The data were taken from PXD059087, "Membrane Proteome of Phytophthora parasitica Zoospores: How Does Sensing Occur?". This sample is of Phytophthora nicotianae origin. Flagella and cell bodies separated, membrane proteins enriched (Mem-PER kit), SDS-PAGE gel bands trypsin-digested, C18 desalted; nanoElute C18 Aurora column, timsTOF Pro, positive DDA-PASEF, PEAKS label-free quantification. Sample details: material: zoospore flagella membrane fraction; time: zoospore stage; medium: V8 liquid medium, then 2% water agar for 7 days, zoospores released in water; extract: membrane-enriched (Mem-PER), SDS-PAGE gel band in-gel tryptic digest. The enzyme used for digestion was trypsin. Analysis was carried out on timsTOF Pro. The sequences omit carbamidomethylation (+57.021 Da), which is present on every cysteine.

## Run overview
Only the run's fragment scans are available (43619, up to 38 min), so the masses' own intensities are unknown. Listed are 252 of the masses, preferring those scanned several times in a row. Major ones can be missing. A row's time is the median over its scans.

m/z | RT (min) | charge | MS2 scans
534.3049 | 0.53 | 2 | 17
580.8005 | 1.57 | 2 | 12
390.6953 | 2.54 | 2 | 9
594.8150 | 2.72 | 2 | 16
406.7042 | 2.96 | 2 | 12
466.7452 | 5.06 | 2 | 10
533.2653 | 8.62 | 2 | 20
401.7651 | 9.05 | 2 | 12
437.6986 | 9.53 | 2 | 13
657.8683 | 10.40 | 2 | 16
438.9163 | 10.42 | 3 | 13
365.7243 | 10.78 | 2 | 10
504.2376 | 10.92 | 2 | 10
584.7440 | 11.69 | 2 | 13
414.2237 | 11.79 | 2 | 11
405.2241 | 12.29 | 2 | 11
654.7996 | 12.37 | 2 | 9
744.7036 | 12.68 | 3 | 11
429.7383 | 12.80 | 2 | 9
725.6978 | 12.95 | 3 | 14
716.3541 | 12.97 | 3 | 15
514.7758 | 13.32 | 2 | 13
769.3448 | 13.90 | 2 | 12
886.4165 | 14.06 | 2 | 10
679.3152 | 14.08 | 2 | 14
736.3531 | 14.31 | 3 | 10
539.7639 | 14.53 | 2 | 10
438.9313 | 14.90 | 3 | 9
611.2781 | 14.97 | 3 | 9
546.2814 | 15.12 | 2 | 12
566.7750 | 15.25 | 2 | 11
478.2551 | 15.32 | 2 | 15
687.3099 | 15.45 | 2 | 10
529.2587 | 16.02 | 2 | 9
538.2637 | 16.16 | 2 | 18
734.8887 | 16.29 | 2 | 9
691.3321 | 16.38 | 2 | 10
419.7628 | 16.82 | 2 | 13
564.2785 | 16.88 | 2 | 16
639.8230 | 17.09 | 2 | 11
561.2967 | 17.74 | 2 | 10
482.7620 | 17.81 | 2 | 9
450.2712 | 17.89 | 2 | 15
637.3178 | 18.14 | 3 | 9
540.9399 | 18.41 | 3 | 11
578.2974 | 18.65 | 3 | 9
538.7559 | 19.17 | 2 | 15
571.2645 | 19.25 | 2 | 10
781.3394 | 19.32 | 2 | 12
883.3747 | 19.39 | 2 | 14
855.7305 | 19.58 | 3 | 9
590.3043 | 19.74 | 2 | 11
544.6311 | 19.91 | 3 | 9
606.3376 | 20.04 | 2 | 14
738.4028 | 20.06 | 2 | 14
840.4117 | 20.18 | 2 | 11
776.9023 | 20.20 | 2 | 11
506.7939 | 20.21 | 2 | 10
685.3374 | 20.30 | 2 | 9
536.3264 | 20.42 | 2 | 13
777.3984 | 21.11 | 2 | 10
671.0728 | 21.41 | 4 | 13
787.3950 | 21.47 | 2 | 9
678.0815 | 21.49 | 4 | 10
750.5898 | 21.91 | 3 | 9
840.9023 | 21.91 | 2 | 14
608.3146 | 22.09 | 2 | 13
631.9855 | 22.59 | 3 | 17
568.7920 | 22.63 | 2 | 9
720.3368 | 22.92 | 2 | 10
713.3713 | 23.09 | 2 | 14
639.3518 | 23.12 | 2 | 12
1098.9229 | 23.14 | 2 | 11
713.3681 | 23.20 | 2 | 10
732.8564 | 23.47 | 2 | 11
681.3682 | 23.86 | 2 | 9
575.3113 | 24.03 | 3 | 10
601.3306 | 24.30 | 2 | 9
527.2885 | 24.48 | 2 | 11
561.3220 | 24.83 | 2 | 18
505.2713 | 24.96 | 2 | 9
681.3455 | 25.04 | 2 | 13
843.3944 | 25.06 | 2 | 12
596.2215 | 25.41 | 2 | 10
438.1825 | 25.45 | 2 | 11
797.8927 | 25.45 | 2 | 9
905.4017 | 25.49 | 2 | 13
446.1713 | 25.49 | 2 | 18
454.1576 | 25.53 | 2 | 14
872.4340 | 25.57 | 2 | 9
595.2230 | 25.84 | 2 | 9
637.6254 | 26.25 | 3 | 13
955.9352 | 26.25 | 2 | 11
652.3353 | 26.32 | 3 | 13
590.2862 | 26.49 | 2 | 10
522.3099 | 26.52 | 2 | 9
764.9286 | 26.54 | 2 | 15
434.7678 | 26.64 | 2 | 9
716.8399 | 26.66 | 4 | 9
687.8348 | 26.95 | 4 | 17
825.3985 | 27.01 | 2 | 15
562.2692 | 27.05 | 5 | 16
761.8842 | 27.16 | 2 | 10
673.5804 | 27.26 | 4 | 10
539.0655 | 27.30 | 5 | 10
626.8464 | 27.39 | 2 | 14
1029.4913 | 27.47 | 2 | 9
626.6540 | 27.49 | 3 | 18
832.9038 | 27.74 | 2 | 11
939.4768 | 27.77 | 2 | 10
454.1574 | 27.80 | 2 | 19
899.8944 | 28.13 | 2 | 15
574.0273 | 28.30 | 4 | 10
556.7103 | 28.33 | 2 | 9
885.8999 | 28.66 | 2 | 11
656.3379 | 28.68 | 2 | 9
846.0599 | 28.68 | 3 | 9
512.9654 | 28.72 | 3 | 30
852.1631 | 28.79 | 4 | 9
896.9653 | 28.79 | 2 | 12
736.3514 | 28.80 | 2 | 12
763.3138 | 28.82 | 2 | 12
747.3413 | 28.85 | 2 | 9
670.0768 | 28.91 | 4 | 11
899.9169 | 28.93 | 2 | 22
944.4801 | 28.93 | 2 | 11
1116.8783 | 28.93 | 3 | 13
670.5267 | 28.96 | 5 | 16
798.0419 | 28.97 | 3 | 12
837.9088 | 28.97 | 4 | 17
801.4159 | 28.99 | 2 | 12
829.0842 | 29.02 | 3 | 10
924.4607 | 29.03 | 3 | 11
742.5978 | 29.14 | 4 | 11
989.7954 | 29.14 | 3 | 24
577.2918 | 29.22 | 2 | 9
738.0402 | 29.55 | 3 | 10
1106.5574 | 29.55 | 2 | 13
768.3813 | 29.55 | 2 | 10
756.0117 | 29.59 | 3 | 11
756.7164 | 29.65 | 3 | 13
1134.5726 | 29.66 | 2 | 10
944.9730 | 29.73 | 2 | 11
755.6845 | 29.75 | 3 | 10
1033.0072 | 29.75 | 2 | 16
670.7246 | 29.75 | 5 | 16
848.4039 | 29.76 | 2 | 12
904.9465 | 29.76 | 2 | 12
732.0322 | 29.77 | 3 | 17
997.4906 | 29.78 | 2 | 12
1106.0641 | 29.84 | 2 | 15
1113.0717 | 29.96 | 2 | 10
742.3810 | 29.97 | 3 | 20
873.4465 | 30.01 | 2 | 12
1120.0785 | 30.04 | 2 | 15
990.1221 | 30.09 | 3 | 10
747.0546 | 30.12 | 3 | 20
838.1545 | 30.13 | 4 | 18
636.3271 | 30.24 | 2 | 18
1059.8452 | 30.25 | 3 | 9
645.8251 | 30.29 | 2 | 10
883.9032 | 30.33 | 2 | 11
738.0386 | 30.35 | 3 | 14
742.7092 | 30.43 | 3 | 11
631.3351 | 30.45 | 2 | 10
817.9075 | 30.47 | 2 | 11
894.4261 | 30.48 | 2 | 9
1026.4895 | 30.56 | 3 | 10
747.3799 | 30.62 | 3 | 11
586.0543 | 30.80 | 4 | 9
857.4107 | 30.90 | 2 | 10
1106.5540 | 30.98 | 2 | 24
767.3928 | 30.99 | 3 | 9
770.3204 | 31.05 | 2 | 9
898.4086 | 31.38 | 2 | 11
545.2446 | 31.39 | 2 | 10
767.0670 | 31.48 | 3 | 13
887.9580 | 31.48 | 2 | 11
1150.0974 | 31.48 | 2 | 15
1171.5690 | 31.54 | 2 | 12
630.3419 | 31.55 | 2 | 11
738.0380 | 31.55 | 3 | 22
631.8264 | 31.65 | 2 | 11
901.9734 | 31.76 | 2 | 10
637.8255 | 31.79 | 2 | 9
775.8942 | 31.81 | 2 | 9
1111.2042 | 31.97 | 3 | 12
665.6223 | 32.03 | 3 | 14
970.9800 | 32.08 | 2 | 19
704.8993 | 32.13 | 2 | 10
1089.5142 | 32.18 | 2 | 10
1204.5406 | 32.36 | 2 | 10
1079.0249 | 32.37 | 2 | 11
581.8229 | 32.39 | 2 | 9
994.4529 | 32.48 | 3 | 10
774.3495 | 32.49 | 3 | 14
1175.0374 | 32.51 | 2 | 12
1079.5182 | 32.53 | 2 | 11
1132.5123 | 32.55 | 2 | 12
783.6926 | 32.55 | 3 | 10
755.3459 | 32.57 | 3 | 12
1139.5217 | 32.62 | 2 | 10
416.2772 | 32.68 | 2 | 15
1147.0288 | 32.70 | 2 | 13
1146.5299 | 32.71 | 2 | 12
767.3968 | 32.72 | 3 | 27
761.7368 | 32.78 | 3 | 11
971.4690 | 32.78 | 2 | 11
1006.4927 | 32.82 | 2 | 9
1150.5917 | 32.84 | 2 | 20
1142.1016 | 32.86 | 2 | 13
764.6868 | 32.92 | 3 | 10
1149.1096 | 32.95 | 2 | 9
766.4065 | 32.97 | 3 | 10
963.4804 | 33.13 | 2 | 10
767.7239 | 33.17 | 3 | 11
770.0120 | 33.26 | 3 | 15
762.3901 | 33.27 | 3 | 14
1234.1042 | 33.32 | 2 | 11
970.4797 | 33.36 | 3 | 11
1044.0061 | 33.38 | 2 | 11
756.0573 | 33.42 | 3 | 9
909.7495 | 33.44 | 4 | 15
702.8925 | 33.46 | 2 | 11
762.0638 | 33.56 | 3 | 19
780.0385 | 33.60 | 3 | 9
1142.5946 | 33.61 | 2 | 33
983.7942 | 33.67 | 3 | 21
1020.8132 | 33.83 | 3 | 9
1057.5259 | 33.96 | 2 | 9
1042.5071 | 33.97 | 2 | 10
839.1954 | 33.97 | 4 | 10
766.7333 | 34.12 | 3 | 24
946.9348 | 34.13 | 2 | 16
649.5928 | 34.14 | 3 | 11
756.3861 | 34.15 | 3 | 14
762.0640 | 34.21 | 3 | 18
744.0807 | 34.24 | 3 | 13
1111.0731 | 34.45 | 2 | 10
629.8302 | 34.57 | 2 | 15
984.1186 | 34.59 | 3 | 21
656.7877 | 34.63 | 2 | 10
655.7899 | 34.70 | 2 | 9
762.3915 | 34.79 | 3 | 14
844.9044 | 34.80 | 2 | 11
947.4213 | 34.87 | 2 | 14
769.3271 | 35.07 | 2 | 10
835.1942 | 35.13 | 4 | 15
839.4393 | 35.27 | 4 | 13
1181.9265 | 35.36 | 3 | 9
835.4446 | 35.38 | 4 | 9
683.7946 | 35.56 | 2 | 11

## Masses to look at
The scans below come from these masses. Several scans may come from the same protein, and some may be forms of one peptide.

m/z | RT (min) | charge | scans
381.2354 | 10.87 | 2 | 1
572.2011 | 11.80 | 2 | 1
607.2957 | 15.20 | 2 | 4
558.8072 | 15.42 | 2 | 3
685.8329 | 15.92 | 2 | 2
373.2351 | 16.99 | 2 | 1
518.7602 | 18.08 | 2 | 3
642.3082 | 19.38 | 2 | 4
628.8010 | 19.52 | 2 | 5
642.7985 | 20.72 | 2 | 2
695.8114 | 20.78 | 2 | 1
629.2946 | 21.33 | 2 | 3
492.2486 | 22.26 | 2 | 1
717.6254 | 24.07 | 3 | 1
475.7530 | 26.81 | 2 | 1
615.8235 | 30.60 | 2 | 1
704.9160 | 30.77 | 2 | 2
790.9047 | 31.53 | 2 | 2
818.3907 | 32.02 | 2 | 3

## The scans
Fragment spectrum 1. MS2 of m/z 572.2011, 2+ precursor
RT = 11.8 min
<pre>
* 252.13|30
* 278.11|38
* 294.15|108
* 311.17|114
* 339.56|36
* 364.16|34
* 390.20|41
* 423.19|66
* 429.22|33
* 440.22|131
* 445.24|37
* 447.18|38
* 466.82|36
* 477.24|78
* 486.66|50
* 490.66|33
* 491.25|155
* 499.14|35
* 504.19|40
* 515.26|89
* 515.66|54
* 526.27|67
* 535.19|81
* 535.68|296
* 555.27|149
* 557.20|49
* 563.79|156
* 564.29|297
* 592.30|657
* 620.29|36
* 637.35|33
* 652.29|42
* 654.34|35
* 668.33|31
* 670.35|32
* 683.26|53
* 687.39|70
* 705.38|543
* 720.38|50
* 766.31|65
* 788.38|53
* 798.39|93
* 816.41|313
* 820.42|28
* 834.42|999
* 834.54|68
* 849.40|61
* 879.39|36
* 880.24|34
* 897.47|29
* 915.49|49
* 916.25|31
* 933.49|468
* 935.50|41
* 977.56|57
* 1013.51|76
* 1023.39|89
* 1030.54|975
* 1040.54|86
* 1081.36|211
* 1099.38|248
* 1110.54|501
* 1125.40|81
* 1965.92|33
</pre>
Sequence: unknown
Several fragments fit a peptide of similar m/z: NPVELTTENK (2+), giving b3 at 311.17 | y3 at 390.20 | b4 at 440.22 | b6 at 654.34 | y6 at 705.38 | y7 at 834.42 | y8 at 933.49 | y9 at 1030.54

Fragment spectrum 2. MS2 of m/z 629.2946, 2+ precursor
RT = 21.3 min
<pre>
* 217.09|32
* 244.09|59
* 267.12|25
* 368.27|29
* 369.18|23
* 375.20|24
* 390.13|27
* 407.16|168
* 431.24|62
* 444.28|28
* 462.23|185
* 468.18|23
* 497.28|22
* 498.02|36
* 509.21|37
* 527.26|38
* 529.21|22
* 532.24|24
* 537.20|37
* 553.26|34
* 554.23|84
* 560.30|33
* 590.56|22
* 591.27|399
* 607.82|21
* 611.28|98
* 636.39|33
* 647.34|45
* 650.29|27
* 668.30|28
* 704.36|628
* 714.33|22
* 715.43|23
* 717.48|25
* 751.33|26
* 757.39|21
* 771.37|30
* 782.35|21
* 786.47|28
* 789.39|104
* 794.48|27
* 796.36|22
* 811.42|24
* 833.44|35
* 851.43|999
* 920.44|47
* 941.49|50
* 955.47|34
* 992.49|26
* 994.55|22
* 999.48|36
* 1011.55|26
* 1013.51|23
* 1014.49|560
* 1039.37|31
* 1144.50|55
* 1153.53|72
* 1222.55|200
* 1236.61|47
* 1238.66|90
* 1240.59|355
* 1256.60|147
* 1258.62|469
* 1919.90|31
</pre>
Sequence: NEYFLQ[Deamidated]SEAR, 99%
Protein: Transmembrane protein (L914_11964, W2N101)
Ion assignments: y3 at 375.20 | y4 at 462.23 | y5 at 591.27 | y6 at 704.36 | y7 at 851.43 | y8 at 1014.49 | b2 at 244.09 | b3 at 407.16 | b4 at 554.23 | b6 at 796.36 | b3-NH3 at 390.13 | b4-NH3 at 537.20 | b5-NH3 at 650.29

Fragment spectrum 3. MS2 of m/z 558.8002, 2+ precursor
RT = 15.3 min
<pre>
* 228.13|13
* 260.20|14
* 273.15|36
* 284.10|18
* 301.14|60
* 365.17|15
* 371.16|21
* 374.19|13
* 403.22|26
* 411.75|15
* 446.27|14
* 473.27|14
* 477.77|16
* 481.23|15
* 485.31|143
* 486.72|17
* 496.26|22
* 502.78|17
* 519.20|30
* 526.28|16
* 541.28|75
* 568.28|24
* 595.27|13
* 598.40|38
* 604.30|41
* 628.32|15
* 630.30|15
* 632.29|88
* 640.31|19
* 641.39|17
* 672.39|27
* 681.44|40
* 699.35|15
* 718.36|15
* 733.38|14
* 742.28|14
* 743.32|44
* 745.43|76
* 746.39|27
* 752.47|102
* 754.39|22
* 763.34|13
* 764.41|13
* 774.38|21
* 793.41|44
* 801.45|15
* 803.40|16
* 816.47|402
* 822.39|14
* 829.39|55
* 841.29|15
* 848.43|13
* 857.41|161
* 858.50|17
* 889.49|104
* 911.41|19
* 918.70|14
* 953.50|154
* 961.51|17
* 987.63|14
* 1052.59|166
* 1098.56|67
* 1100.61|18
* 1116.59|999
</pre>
Sequence: YHAM[Oxidation]LPQIK, 99%
Protein: Annexin (L916_18108, W2I5D1)
Ion assignments: y2 at 260.20 | y4 at 485.31 | y5 at 598.40 | y6 at 745.43 | y7 at 816.47 | b4 at 519.20 | b5 at 632.29 | b6++ at 365.17 | b7 at 857.41 | y6-CH4SO at 681.44 | y7-CH4SO at 752.47 | a5 at 604.30 | precursor at 1116.59

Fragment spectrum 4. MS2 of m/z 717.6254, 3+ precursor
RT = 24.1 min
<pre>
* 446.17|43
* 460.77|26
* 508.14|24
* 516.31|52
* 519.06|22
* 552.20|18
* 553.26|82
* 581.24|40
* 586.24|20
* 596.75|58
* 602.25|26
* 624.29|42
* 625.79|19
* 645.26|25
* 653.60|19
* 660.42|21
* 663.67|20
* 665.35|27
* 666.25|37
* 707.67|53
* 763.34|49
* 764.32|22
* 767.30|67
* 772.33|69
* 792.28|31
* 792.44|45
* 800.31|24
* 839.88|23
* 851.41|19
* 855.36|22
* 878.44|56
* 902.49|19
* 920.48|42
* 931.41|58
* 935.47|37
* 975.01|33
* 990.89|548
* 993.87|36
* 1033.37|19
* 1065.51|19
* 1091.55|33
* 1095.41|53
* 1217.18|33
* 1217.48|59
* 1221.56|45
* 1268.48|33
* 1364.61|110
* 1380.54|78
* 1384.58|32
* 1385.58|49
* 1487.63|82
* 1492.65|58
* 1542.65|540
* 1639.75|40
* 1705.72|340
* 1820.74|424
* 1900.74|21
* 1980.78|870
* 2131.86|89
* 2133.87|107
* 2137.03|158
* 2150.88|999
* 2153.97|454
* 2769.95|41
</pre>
Sequence: GLCDYGTGHCVCFAGYEGK, 90%
Protein: Mitochondrial Carrier (MC) Family (AM587_10004664, W2LUN1)
Ion assignments: y5 at 553.26 | y6 at 624.29 | y8 at 931.41 | y12 at 1384.58 | y14 at 1542.65 | y15 at 1705.72 | y16 at 1820.74 | y17 at 1980.78 | y17++ at 990.89 | b4 at 446.17 | b6 at 666.25 | b7 at 767.30 | b12 at 1380.54 | b10-H2O++ at 552.20 | b18-H2O++ at 993.87 | precursor at 2150.88 | y12 13C at 1385.58

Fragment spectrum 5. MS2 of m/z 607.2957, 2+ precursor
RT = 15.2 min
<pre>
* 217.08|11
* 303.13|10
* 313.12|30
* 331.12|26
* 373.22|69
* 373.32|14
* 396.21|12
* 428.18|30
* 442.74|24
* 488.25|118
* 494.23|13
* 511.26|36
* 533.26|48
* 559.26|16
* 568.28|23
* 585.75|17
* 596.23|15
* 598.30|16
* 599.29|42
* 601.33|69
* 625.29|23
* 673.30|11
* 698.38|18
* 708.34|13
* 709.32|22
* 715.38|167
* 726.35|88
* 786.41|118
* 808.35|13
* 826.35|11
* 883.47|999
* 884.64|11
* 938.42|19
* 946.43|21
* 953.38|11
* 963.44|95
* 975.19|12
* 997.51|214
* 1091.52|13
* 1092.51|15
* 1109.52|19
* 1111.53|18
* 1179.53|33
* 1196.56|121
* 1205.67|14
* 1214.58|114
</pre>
Sequence: DTNPANLDPTR, 99%
Protein: Transmembrane protein (L914_11964, W2N101)
Ion assignments: y3 at 373.22 | y4 at 488.25 | y5 at 601.33 | y6 at 715.38 | y7 at 786.41 | y8 at 883.47 | y9 at 997.51 | b2 at 217.08 | b3 at 331.12 | b4 at 428.18 | b7 at 726.35 | b9 at 938.42 | b3-H2O at 313.12 | b6-NH3 at 596.23 | b7-H2O at 708.34 | b7-NH3 at 709.32 | a3 at 303.13 | precursor-H2O++ at 598.30

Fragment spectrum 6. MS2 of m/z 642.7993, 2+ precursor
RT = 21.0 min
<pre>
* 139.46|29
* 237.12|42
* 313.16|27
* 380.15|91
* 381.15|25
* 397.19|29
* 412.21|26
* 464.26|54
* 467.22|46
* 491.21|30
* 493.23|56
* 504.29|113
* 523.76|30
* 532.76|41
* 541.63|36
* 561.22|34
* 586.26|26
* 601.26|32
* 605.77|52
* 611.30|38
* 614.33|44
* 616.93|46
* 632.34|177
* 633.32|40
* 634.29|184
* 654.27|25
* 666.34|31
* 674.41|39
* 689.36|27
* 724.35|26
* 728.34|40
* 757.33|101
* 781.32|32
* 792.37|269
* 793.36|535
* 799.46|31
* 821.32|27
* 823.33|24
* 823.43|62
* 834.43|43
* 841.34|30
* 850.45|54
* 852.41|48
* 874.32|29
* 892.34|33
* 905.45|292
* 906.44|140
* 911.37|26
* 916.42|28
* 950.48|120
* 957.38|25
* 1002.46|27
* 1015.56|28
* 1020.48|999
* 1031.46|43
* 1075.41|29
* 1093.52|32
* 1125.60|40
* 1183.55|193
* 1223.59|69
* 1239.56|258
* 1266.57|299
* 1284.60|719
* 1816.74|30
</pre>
Sequence: TYN[Deamidated]LCQEISR, 99%
Protein: Transmembrane protein (L914_11964, W2N101)
Ion assignments: y5 at 632.34 | y6 at 792.37 | y7 at 905.45 | y8 at 1020.48 | y9 at 1183.55 | b3 at 380.15 | b4 at 493.23 | b6 at 781.32 | y5-H2O at 614.33 | y8-H2O at 1002.46 | a2 at 237.12 | precursor-NH3++ at 634.29 | precursor at 1284.60

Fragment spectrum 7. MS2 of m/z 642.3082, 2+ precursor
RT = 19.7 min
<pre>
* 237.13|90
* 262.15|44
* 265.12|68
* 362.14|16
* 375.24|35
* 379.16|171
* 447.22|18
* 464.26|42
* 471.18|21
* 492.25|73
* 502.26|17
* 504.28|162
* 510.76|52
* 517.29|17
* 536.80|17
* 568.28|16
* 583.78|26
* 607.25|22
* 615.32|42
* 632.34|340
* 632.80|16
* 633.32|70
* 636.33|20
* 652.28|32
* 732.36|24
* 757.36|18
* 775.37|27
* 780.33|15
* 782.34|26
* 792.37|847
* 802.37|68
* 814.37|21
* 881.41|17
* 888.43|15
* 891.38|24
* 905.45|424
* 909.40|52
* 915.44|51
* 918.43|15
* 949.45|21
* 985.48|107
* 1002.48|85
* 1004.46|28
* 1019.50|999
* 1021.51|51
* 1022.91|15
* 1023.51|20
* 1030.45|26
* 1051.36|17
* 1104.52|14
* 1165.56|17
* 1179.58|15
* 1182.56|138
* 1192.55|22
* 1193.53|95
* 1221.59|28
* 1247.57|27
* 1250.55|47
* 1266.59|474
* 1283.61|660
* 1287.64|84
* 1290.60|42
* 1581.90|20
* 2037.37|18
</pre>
Relative to scan 6, the neutral mass is about 0.98 Da lighter. Shared peaks include scan 6's y5, y6 and y7. Moved by the same mass: that scan's b3 to 379.16, b4 to 492.25, b6 to 780.33, y8 to 1019.50, y9 to 1182.56.
Sequence: TYNLCQEISR, 99%
Protein: Transmembrane protein (L914_11964, W2N101)
Ion assignments: y2 at 262.15 | y3 at 375.24 | y4 at 504.28 | y5 at 632.34 | y6 at 792.37 | y7 at 905.45 | y8 at 1019.50 | y9 at 1182.56 | b2 at 265.12 | b3 at 379.16 | b4 at 492.25 | b5 at 652.28 | b6 at 780.33 | y5-NH3 at 615.32 | y7-NH3 at 888.43 | y8-NH3 at 1002.48 | y9-NH3 at 1165.56 | b3-NH3 at 362.14 | b7-H2O at 891.38 | b8-H2O at 1004.46 | a2 at 237.13 | a4 at 464.26 | precursor at 1283.61

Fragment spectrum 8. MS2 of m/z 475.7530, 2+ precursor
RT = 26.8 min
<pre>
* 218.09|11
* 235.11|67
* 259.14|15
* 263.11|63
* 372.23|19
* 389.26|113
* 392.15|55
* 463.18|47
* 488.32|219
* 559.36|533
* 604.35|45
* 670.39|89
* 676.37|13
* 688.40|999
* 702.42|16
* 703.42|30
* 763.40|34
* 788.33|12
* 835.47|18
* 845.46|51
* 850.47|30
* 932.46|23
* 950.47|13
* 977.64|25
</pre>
Sequence: DFEAVLTR, 99%
Protein: phytol kinase (AM587_10017055, W2G644)
Ion assignments: y3 at 389.26 | y4 at 488.32 | y5 at 559.36 | y6 at 688.40 | y7 at 835.47 | b2 at 263.11 | b3 at 392.15 | b4 at 463.18 | y2-NH3 at 259.14 | y3-NH3 at 372.23 | y6-H2O at 670.39 | a2 at 235.11

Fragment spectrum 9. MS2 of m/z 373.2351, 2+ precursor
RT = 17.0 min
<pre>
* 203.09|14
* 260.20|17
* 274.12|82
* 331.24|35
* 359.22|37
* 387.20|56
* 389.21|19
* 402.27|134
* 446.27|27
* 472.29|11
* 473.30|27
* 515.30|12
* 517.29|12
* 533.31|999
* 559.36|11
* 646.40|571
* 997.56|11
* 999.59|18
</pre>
Sequence: VIMAALK, 99%
Protein: Annexin (L916_18108, W2I5D1)
Ion assignments: y2 at 260.20 | y4 at 402.27 | y5 at 533.31 | y6 at 646.40 | internal IMAA at 387.20

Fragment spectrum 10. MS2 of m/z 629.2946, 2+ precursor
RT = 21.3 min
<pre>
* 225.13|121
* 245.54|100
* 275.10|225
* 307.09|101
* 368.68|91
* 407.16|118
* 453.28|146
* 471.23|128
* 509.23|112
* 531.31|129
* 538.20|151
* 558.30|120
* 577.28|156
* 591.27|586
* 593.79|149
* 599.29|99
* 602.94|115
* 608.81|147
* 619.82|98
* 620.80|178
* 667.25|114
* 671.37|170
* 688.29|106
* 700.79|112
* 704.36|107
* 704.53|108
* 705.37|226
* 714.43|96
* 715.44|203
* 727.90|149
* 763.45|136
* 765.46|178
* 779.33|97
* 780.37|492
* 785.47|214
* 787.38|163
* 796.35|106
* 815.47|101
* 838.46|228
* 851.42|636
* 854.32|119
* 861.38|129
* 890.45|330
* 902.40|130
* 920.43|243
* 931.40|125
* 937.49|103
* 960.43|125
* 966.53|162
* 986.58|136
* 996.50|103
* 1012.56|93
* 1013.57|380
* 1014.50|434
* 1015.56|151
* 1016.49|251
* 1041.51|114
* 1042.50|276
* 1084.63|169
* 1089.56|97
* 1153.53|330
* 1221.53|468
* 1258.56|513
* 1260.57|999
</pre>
The same precursor as scan 2 and at about the same time. Recurring here: that scan's b3, b6, y5, y6, y7 and y8.
Sequence: NEYFLQ[Deamidated]SEAR, 99%
Protein: Transmembrane protein (L914_11964, W2N101)
Ion assignments: y5 at 591.27 | y6 at 704.36 | y7 at 851.42 | y8 at 1014.50 | b3 at 407.16 | b6 at 796.35 | b6-NH3 at 779.33

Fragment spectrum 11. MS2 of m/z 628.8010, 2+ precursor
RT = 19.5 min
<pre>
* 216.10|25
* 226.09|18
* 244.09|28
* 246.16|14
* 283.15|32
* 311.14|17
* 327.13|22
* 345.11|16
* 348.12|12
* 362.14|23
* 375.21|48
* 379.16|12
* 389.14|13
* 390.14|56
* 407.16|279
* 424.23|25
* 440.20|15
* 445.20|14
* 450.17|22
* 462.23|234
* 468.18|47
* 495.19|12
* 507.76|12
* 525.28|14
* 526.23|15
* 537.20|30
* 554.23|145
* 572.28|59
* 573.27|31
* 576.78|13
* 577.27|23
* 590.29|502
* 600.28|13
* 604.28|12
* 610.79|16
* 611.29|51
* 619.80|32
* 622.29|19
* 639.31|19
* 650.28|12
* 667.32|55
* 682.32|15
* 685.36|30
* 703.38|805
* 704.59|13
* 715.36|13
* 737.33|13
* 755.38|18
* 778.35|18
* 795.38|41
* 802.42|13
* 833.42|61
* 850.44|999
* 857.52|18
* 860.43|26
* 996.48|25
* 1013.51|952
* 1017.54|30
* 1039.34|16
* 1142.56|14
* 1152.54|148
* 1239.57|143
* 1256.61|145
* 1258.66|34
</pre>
Compared with scan 2, this peptide measures about 0.99 Da lighter. Recurring here: that scan's b2, b3, b4, y3 and y4. Moved by the same mass: that scan's b6 to 795.38, y5 to 590.29, y6 to 703.38, y7 to 850.44, y8 to 1013.51.
Sequence: NEYFLQSEAR, 99%
Protein: Transmembrane protein (L914_11964, W2N101)
Ion assignments: y2 at 246.16 | y3 at 375.21 | y4 at 462.23 | y5 at 590.29 | y6 at 703.38 | y7 at 850.44 | y8 at 1013.51 | y9 at 1142.56 | b2 at 244.09 | b3 at 407.16 | b4 at 554.23 | b6 at 795.38 | y5-H2O at 572.28 | y5-NH3 at 573.27 | y6-H2O at 685.36 | y7-NH3 at 833.42 | y8-NH3 at 996.48 | b3-H2O at 389.14 | b3-NH3 at 390.14 | b4-NH3 at 537.20 | b5-NH3 at 650.28 | b6-NH3 at 778.35 | a2 at 216.10 | a3 at 379.16 | a4 at 526.23 | precursor-H2O++ at 619.80 | internal YF-CO at 283.15 | internal YF at 311.14

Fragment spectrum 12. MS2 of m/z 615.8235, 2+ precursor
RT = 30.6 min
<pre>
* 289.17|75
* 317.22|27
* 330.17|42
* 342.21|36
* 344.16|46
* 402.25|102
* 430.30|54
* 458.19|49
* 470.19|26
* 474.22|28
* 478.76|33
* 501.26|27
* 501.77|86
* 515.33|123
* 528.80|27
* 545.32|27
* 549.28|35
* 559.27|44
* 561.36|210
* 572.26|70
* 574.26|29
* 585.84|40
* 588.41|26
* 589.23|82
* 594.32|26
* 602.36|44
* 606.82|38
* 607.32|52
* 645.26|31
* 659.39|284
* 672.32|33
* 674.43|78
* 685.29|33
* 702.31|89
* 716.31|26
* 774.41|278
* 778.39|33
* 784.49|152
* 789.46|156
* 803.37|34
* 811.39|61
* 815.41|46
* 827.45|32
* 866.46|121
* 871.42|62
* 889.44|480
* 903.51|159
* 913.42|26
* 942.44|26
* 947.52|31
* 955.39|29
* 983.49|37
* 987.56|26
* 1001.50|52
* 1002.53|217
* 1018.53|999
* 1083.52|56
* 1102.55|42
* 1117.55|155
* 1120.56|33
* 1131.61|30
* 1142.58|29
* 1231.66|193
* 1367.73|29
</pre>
Sequence: unidentified

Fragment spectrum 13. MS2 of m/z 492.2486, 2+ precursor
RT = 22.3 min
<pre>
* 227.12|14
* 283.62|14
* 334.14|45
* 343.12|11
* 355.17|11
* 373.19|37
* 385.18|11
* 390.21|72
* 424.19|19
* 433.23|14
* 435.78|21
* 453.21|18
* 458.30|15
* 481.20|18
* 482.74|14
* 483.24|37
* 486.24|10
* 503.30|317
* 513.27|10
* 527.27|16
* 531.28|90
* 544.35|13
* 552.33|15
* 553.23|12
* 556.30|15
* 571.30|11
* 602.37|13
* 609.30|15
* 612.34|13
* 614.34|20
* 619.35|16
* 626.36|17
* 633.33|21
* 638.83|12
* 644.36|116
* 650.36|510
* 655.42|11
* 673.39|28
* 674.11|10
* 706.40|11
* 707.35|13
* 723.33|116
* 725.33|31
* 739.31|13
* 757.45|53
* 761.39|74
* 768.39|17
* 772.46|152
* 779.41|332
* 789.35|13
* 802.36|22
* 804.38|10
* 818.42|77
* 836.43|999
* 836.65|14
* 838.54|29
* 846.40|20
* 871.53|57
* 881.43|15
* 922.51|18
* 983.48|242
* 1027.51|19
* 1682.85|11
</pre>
Sequence: FGEFINTR, 99%
Protein: Ribosomal protein S19 (rps19, A0A222AK62)
Ion assignments: y3 at 390.21 | y4 at 503.30 | y5 at 650.36 | y6 at 779.41 | y7 at 836.43 | b3 at 334.14 | b4 at 481.20 | y3-NH3 at 373.19 | y5-NH3 at 633.33 | y6-H2O at 761.39 | y7-H2O at 818.42 | a4 at 453.21 | precursor-H2O++ at 483.24

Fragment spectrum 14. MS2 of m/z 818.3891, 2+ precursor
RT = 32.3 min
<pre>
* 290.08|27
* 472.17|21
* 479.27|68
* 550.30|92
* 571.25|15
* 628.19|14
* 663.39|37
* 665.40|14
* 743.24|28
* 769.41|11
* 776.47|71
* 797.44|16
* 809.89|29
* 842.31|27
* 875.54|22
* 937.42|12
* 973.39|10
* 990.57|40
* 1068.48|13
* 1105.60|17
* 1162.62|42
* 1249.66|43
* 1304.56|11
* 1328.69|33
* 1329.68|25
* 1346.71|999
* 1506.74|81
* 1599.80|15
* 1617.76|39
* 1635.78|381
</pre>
Sequence: ECPSGDDVLLAFGQK, 99%
Protein: Mitochondrial Carrier (MC) Family (AM587_10004664, W2LUN1)
Ion assignments: y4 at 479.27 | y5 at 550.30 | y6 at 663.39 | y7 at 776.47 | y8 at 875.54 | y9 at 990.57 | y10 at 1105.60 | y11 at 1162.62 | y12 at 1249.66 | y13 at 1346.71 | y14 at 1506.74 | b2 at 290.08 | b9 at 973.39 | y13-H2O at 1328.69 | y13-NH3 at 1329.68 | b7-H2O at 743.24 | b8-H2O at 842.31 | b10-H2O at 1068.48 | precursor-NH3++ at 809.89 | precursor at 1635.78 | internal PSGDD at 472.17

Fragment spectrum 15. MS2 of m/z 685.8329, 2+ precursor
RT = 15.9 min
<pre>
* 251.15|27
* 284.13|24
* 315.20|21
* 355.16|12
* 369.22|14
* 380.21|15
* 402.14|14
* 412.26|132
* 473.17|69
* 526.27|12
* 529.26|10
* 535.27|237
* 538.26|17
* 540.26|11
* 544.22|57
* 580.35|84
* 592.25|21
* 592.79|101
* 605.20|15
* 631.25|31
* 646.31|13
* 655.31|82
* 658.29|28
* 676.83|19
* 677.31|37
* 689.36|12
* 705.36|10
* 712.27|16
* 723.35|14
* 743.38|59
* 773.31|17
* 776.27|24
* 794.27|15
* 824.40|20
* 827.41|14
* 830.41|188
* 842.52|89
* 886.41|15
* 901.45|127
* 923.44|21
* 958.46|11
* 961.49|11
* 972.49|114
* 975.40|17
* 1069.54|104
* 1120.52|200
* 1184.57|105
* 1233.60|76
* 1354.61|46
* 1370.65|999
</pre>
Sequence: HLFSYEQQYR, 90%
Protein: Nucleoside diphosphate kinase-like domain-containing protein (L917_08096, W2L902)
Ion assignments: y5 at 723.35 | y6 at 886.41 | y8 at 1120.52 | y9 at 1233.60 | b2 at 251.15 | b3-H2O at 380.21 | precursor-H2O++ at 676.83

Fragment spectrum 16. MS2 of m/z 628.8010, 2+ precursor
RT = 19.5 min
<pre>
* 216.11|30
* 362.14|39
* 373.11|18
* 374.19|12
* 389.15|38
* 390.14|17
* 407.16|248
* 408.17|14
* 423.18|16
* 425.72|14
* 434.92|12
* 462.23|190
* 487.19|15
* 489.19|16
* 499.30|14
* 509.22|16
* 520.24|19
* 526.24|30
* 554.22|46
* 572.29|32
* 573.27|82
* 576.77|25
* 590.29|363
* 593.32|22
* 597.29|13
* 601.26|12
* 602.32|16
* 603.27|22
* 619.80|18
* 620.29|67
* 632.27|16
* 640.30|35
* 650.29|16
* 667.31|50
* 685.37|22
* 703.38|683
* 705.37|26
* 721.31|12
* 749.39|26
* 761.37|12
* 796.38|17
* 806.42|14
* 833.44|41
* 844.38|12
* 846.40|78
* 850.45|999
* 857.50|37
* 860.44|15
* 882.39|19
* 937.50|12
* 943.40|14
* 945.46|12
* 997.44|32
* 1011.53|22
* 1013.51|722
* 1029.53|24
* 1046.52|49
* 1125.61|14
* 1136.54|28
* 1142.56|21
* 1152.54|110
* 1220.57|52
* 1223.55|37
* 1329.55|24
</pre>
The same precursor as scan 11 and at about the same time. Recurring here: scan 11's b3, b4, y4, y5, y6, y7, y8 and y9.
Sequence: NEYFLQSEAR, 99%
Protein: Transmembrane protein (L914_11964, W2N101)
Ion assignments: y4 at 462.23 | y5 at 590.29 | y6 at 703.38 | y7 at 850.45 | y7++ at 425.72 | y8 at 1013.51 | y9 at 1142.56 | b3 at 407.16 | b4 at 554.22 | b5 at 667.31 | b7 at 882.39 | y5-H2O at 572.29 | y5-NH3 at 573.27 | y6-H2O at 685.37 | b3-NH3 at 390.14 | b5-NH3 at 650.29 | precursor-H2O++ at 619.80 | precursor-NH3++ at 620.29

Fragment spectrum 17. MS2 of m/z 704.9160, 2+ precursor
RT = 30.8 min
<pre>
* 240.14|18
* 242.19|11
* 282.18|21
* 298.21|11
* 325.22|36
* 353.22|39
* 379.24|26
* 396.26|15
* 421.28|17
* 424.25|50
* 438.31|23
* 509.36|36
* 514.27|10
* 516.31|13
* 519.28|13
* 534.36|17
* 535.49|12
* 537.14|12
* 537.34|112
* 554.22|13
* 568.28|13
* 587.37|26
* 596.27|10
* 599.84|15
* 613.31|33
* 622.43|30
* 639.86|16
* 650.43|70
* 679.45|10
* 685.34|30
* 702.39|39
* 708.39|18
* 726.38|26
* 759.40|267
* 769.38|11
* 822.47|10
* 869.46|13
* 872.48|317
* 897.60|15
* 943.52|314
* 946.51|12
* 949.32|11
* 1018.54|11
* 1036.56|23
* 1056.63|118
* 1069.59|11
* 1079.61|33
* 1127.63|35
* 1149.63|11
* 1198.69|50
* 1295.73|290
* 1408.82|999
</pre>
Sequence: LPAALALGDANAAIK, 99%
Protein: Nucleoside diphosphate kinase-like domain-containing protein (L917_08096, W2L902)
Ion assignments: y8 at 759.40 | y9 at 872.48 | y10 at 943.52 | y12 at 1127.63 | y13 at 1198.69 | y13++ at 599.84 | y14 at 1295.73 | b3 at 282.18 | b4 at 353.22 | b6 at 537.34 | b7 at 650.43 | b9 at 822.47 | b13 at 1149.63 | y2-H2O at 242.19 | y14-NH3++ at 639.86 | a4 at 325.22 | precursor at 1408.82 | internal PAA at 240.14 | internal LAL at 298.21 | internal PAALA at 424.25

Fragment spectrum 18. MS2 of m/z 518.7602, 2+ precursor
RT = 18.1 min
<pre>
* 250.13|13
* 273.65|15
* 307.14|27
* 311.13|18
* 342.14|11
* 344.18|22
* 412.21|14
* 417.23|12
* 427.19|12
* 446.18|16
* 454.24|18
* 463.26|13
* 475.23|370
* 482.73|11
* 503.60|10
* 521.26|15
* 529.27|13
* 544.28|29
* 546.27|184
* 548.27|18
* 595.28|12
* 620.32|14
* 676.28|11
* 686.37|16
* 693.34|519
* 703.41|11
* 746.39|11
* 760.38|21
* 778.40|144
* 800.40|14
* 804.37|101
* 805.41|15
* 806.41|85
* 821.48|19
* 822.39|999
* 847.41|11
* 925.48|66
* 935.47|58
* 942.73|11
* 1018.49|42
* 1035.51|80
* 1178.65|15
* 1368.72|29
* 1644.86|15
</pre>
Sequence: TLEFAPACK, 99%
Protein: Transmembrane protein (L914_11964, W2N101)
Ion assignments: y2 at 307.14 | y4 at 475.23 | y5 at 546.27 | y6 at 693.34 | y7 at 822.39 | y8 at 935.47 | b3 at 344.18 | y7-H2O at 804.37 | b5-H2O at 544.28

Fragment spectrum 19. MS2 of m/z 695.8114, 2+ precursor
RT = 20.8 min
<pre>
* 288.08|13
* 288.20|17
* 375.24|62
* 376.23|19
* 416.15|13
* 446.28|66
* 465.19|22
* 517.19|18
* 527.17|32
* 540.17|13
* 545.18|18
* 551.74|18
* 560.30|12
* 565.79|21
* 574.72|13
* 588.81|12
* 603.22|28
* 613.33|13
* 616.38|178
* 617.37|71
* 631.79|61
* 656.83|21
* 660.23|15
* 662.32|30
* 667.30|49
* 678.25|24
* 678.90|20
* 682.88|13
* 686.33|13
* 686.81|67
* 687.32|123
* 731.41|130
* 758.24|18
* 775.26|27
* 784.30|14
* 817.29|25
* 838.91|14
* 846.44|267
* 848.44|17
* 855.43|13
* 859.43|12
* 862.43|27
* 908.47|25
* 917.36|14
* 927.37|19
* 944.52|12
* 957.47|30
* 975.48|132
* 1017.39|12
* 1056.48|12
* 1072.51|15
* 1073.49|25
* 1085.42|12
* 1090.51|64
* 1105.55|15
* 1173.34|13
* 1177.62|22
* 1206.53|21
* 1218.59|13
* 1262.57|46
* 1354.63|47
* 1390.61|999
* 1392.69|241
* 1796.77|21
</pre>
Sequence: GAGDDEDDGLASLR, 99%
Protein: Cilia- and flagella-associated protein 251 (AM587_10012448, A0A0W8D970)
Ion assignments: y2 at 288.20 | y3 at 375.24 | y4 at 446.28 | y6 at 616.38 | y7 at 731.41 | y8 at 846.44 | y9 at 975.48 | y10 at 1090.51 | y12 at 1262.57 | y12++ at 631.79 | y13++ at 667.30 | b5 at 416.15 | b6 at 545.18 | b8 at 775.26 | y9-H2O at 957.47 | y10-H2O at 1072.51 | y10-NH3 at 1073.49 | b6-H2O at 527.17 | b12-H2O at 1085.42 | a6 at 517.19 | precursor-H2O++ at 686.81 | precursor at 1390.61 | internal GDD at 288.08

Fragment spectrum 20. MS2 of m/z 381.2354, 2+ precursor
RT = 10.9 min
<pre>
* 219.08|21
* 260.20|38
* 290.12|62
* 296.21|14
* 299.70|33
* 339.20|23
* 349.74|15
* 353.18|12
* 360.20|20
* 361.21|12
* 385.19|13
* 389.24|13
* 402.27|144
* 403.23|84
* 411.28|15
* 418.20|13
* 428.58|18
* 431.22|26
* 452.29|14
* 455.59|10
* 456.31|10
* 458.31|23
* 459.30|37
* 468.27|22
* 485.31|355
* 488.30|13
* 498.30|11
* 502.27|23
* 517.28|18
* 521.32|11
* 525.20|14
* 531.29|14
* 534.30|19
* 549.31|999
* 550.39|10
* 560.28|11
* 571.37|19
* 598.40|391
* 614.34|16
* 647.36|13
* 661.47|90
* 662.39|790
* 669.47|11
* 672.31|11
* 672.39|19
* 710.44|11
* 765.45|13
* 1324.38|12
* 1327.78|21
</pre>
Compared with scan 9, this peptide measures about 16.00 Da heavier. Shared peaks include scan 9's y2 and y4. Moved by the same mass: scan 9's y5 to 549.31, y6 to 662.39.
Sequence: VIM[Oxidation]AALK, 95%
Protein: Annexin (L916_18108, W2I5D1)
Ion assignments: y2 at 260.20 | y4 at 402.27 | y5 at 549.31 | y6 at 662.39 | b3 at 360.20 | b5 at 502.27 | y5-CH4SO at 485.31 | y6-CH4SO at 598.40 | internal M[Oxidation]A at 219.08 | internal M[Oxidation]AA at 290.12

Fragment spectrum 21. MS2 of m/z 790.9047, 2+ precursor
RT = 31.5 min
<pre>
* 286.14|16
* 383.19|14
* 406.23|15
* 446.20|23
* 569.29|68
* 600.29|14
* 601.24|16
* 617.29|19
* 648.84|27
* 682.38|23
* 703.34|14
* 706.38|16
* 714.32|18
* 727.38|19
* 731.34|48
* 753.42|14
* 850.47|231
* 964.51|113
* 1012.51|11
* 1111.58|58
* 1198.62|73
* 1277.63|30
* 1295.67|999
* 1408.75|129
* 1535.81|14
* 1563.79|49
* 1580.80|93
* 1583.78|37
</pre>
Sequence: GDLPSFNPAIYTSAK, 99%
Protein: Annexin (L916_18108, W2I5D1)
Ion assignments: y4 at 406.23 | y5 at 569.29 | y6 at 682.38 | y7 at 753.42 | y8 at 850.47 | y9 at 964.51 | y10 at 1111.58 | y11 at 1198.62 | y12 at 1295.67 | y13 at 1408.75 | b3 at 286.14 | b4 at 383.19 | b6 at 617.29 | b7 at 731.34 | b10 at 1012.51 | b7-NH3 at 714.32 | a7 at 703.34 | precursor at 1580.80 | internal PSFN at 446.20

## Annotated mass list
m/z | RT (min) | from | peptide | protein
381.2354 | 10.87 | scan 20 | VIM[Oxidation]AALK | Annexin (W2I5D1)
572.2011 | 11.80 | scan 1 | unknown | -
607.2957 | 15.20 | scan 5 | DTNPANLDPTR | Transmembrane protein (W2N101)
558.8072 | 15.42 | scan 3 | YHAM[Oxidation]LPQIK | Annexin (W2I5D1)
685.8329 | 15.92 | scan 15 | HLFSYEQQYR | Nucleoside diphosphate kinase-like domain-containing protein (W2L902)
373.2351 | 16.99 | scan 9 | VIMAALK | Annexin (W2I5D1)
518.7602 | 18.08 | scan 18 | TLEFAPACK | Transmembrane protein (W2N101)
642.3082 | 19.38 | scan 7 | TYNLCQEISR | Transmembrane protein (W2N101)
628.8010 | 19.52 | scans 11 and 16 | NEYFLQSEAR | Transmembrane protein (W2N101)
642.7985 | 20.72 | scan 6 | TYN[Deamidated]LCQEISR | Transmembrane protein (W2N101)
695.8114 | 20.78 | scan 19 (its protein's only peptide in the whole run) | GAGDDEDDGLASLR | Cilia- and flagella-associated protein 251 (A0A0W8D970) (rests on one peptide)
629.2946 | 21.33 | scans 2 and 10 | NEYFLQ[Deamidated]SEAR | Transmembrane protein (W2N101)
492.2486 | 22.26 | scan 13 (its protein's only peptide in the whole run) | FGEFINTR | rps19 (rests on one peptide)
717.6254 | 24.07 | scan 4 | GLCDYGTGHCVCFAGYEGK | Mitochondrial Carrier (MC) Family (W2LUN1)
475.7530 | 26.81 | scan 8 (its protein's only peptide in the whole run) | DFEAVLTR | phytol kinase (W2G644) (rests on one peptide)
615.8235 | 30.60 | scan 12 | unknown | -
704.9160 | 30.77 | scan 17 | LPAALALGDANAAIK | Nucleoside diphosphate kinase-like domain-containing protein (W2L902)
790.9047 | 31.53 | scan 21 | GDLPSFNPAIYTSAK | Annexin (W2I5D1)
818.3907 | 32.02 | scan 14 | ECPSGDDVLLAFGQK | Mitochondrial Carrier (MC) Family (W2LUN1)

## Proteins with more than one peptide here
- Scans 2, 5, 6, 7, 10, 11, 16 and 18: 4 peptides of Transmembrane protein (L914_11964, W2N101). These scans cover residues 15-23, 64-74 and 142-161 of its 162 residues.
- Scans 3, 9, 20 and 21: 3 peptides of Annexin (L916_18108, W2I5D1). These scans cover residues 260-281 and 387-395 of its 429 residues.
- Scans 4 and 14: 2 peptides of Mitochondrial Carrier (MC) Family (AM587_10004664, W2LUN1). These scans cover residues 98-116 and 176-190 of its 226 residues.
- Scans 15 and 17: 2 peptides of Nucleoside diphosphate kinase-like domain-containing protein (L917_08096, W2L902). These scans cover residues 90-99 and 126-140 of its 1422 residues.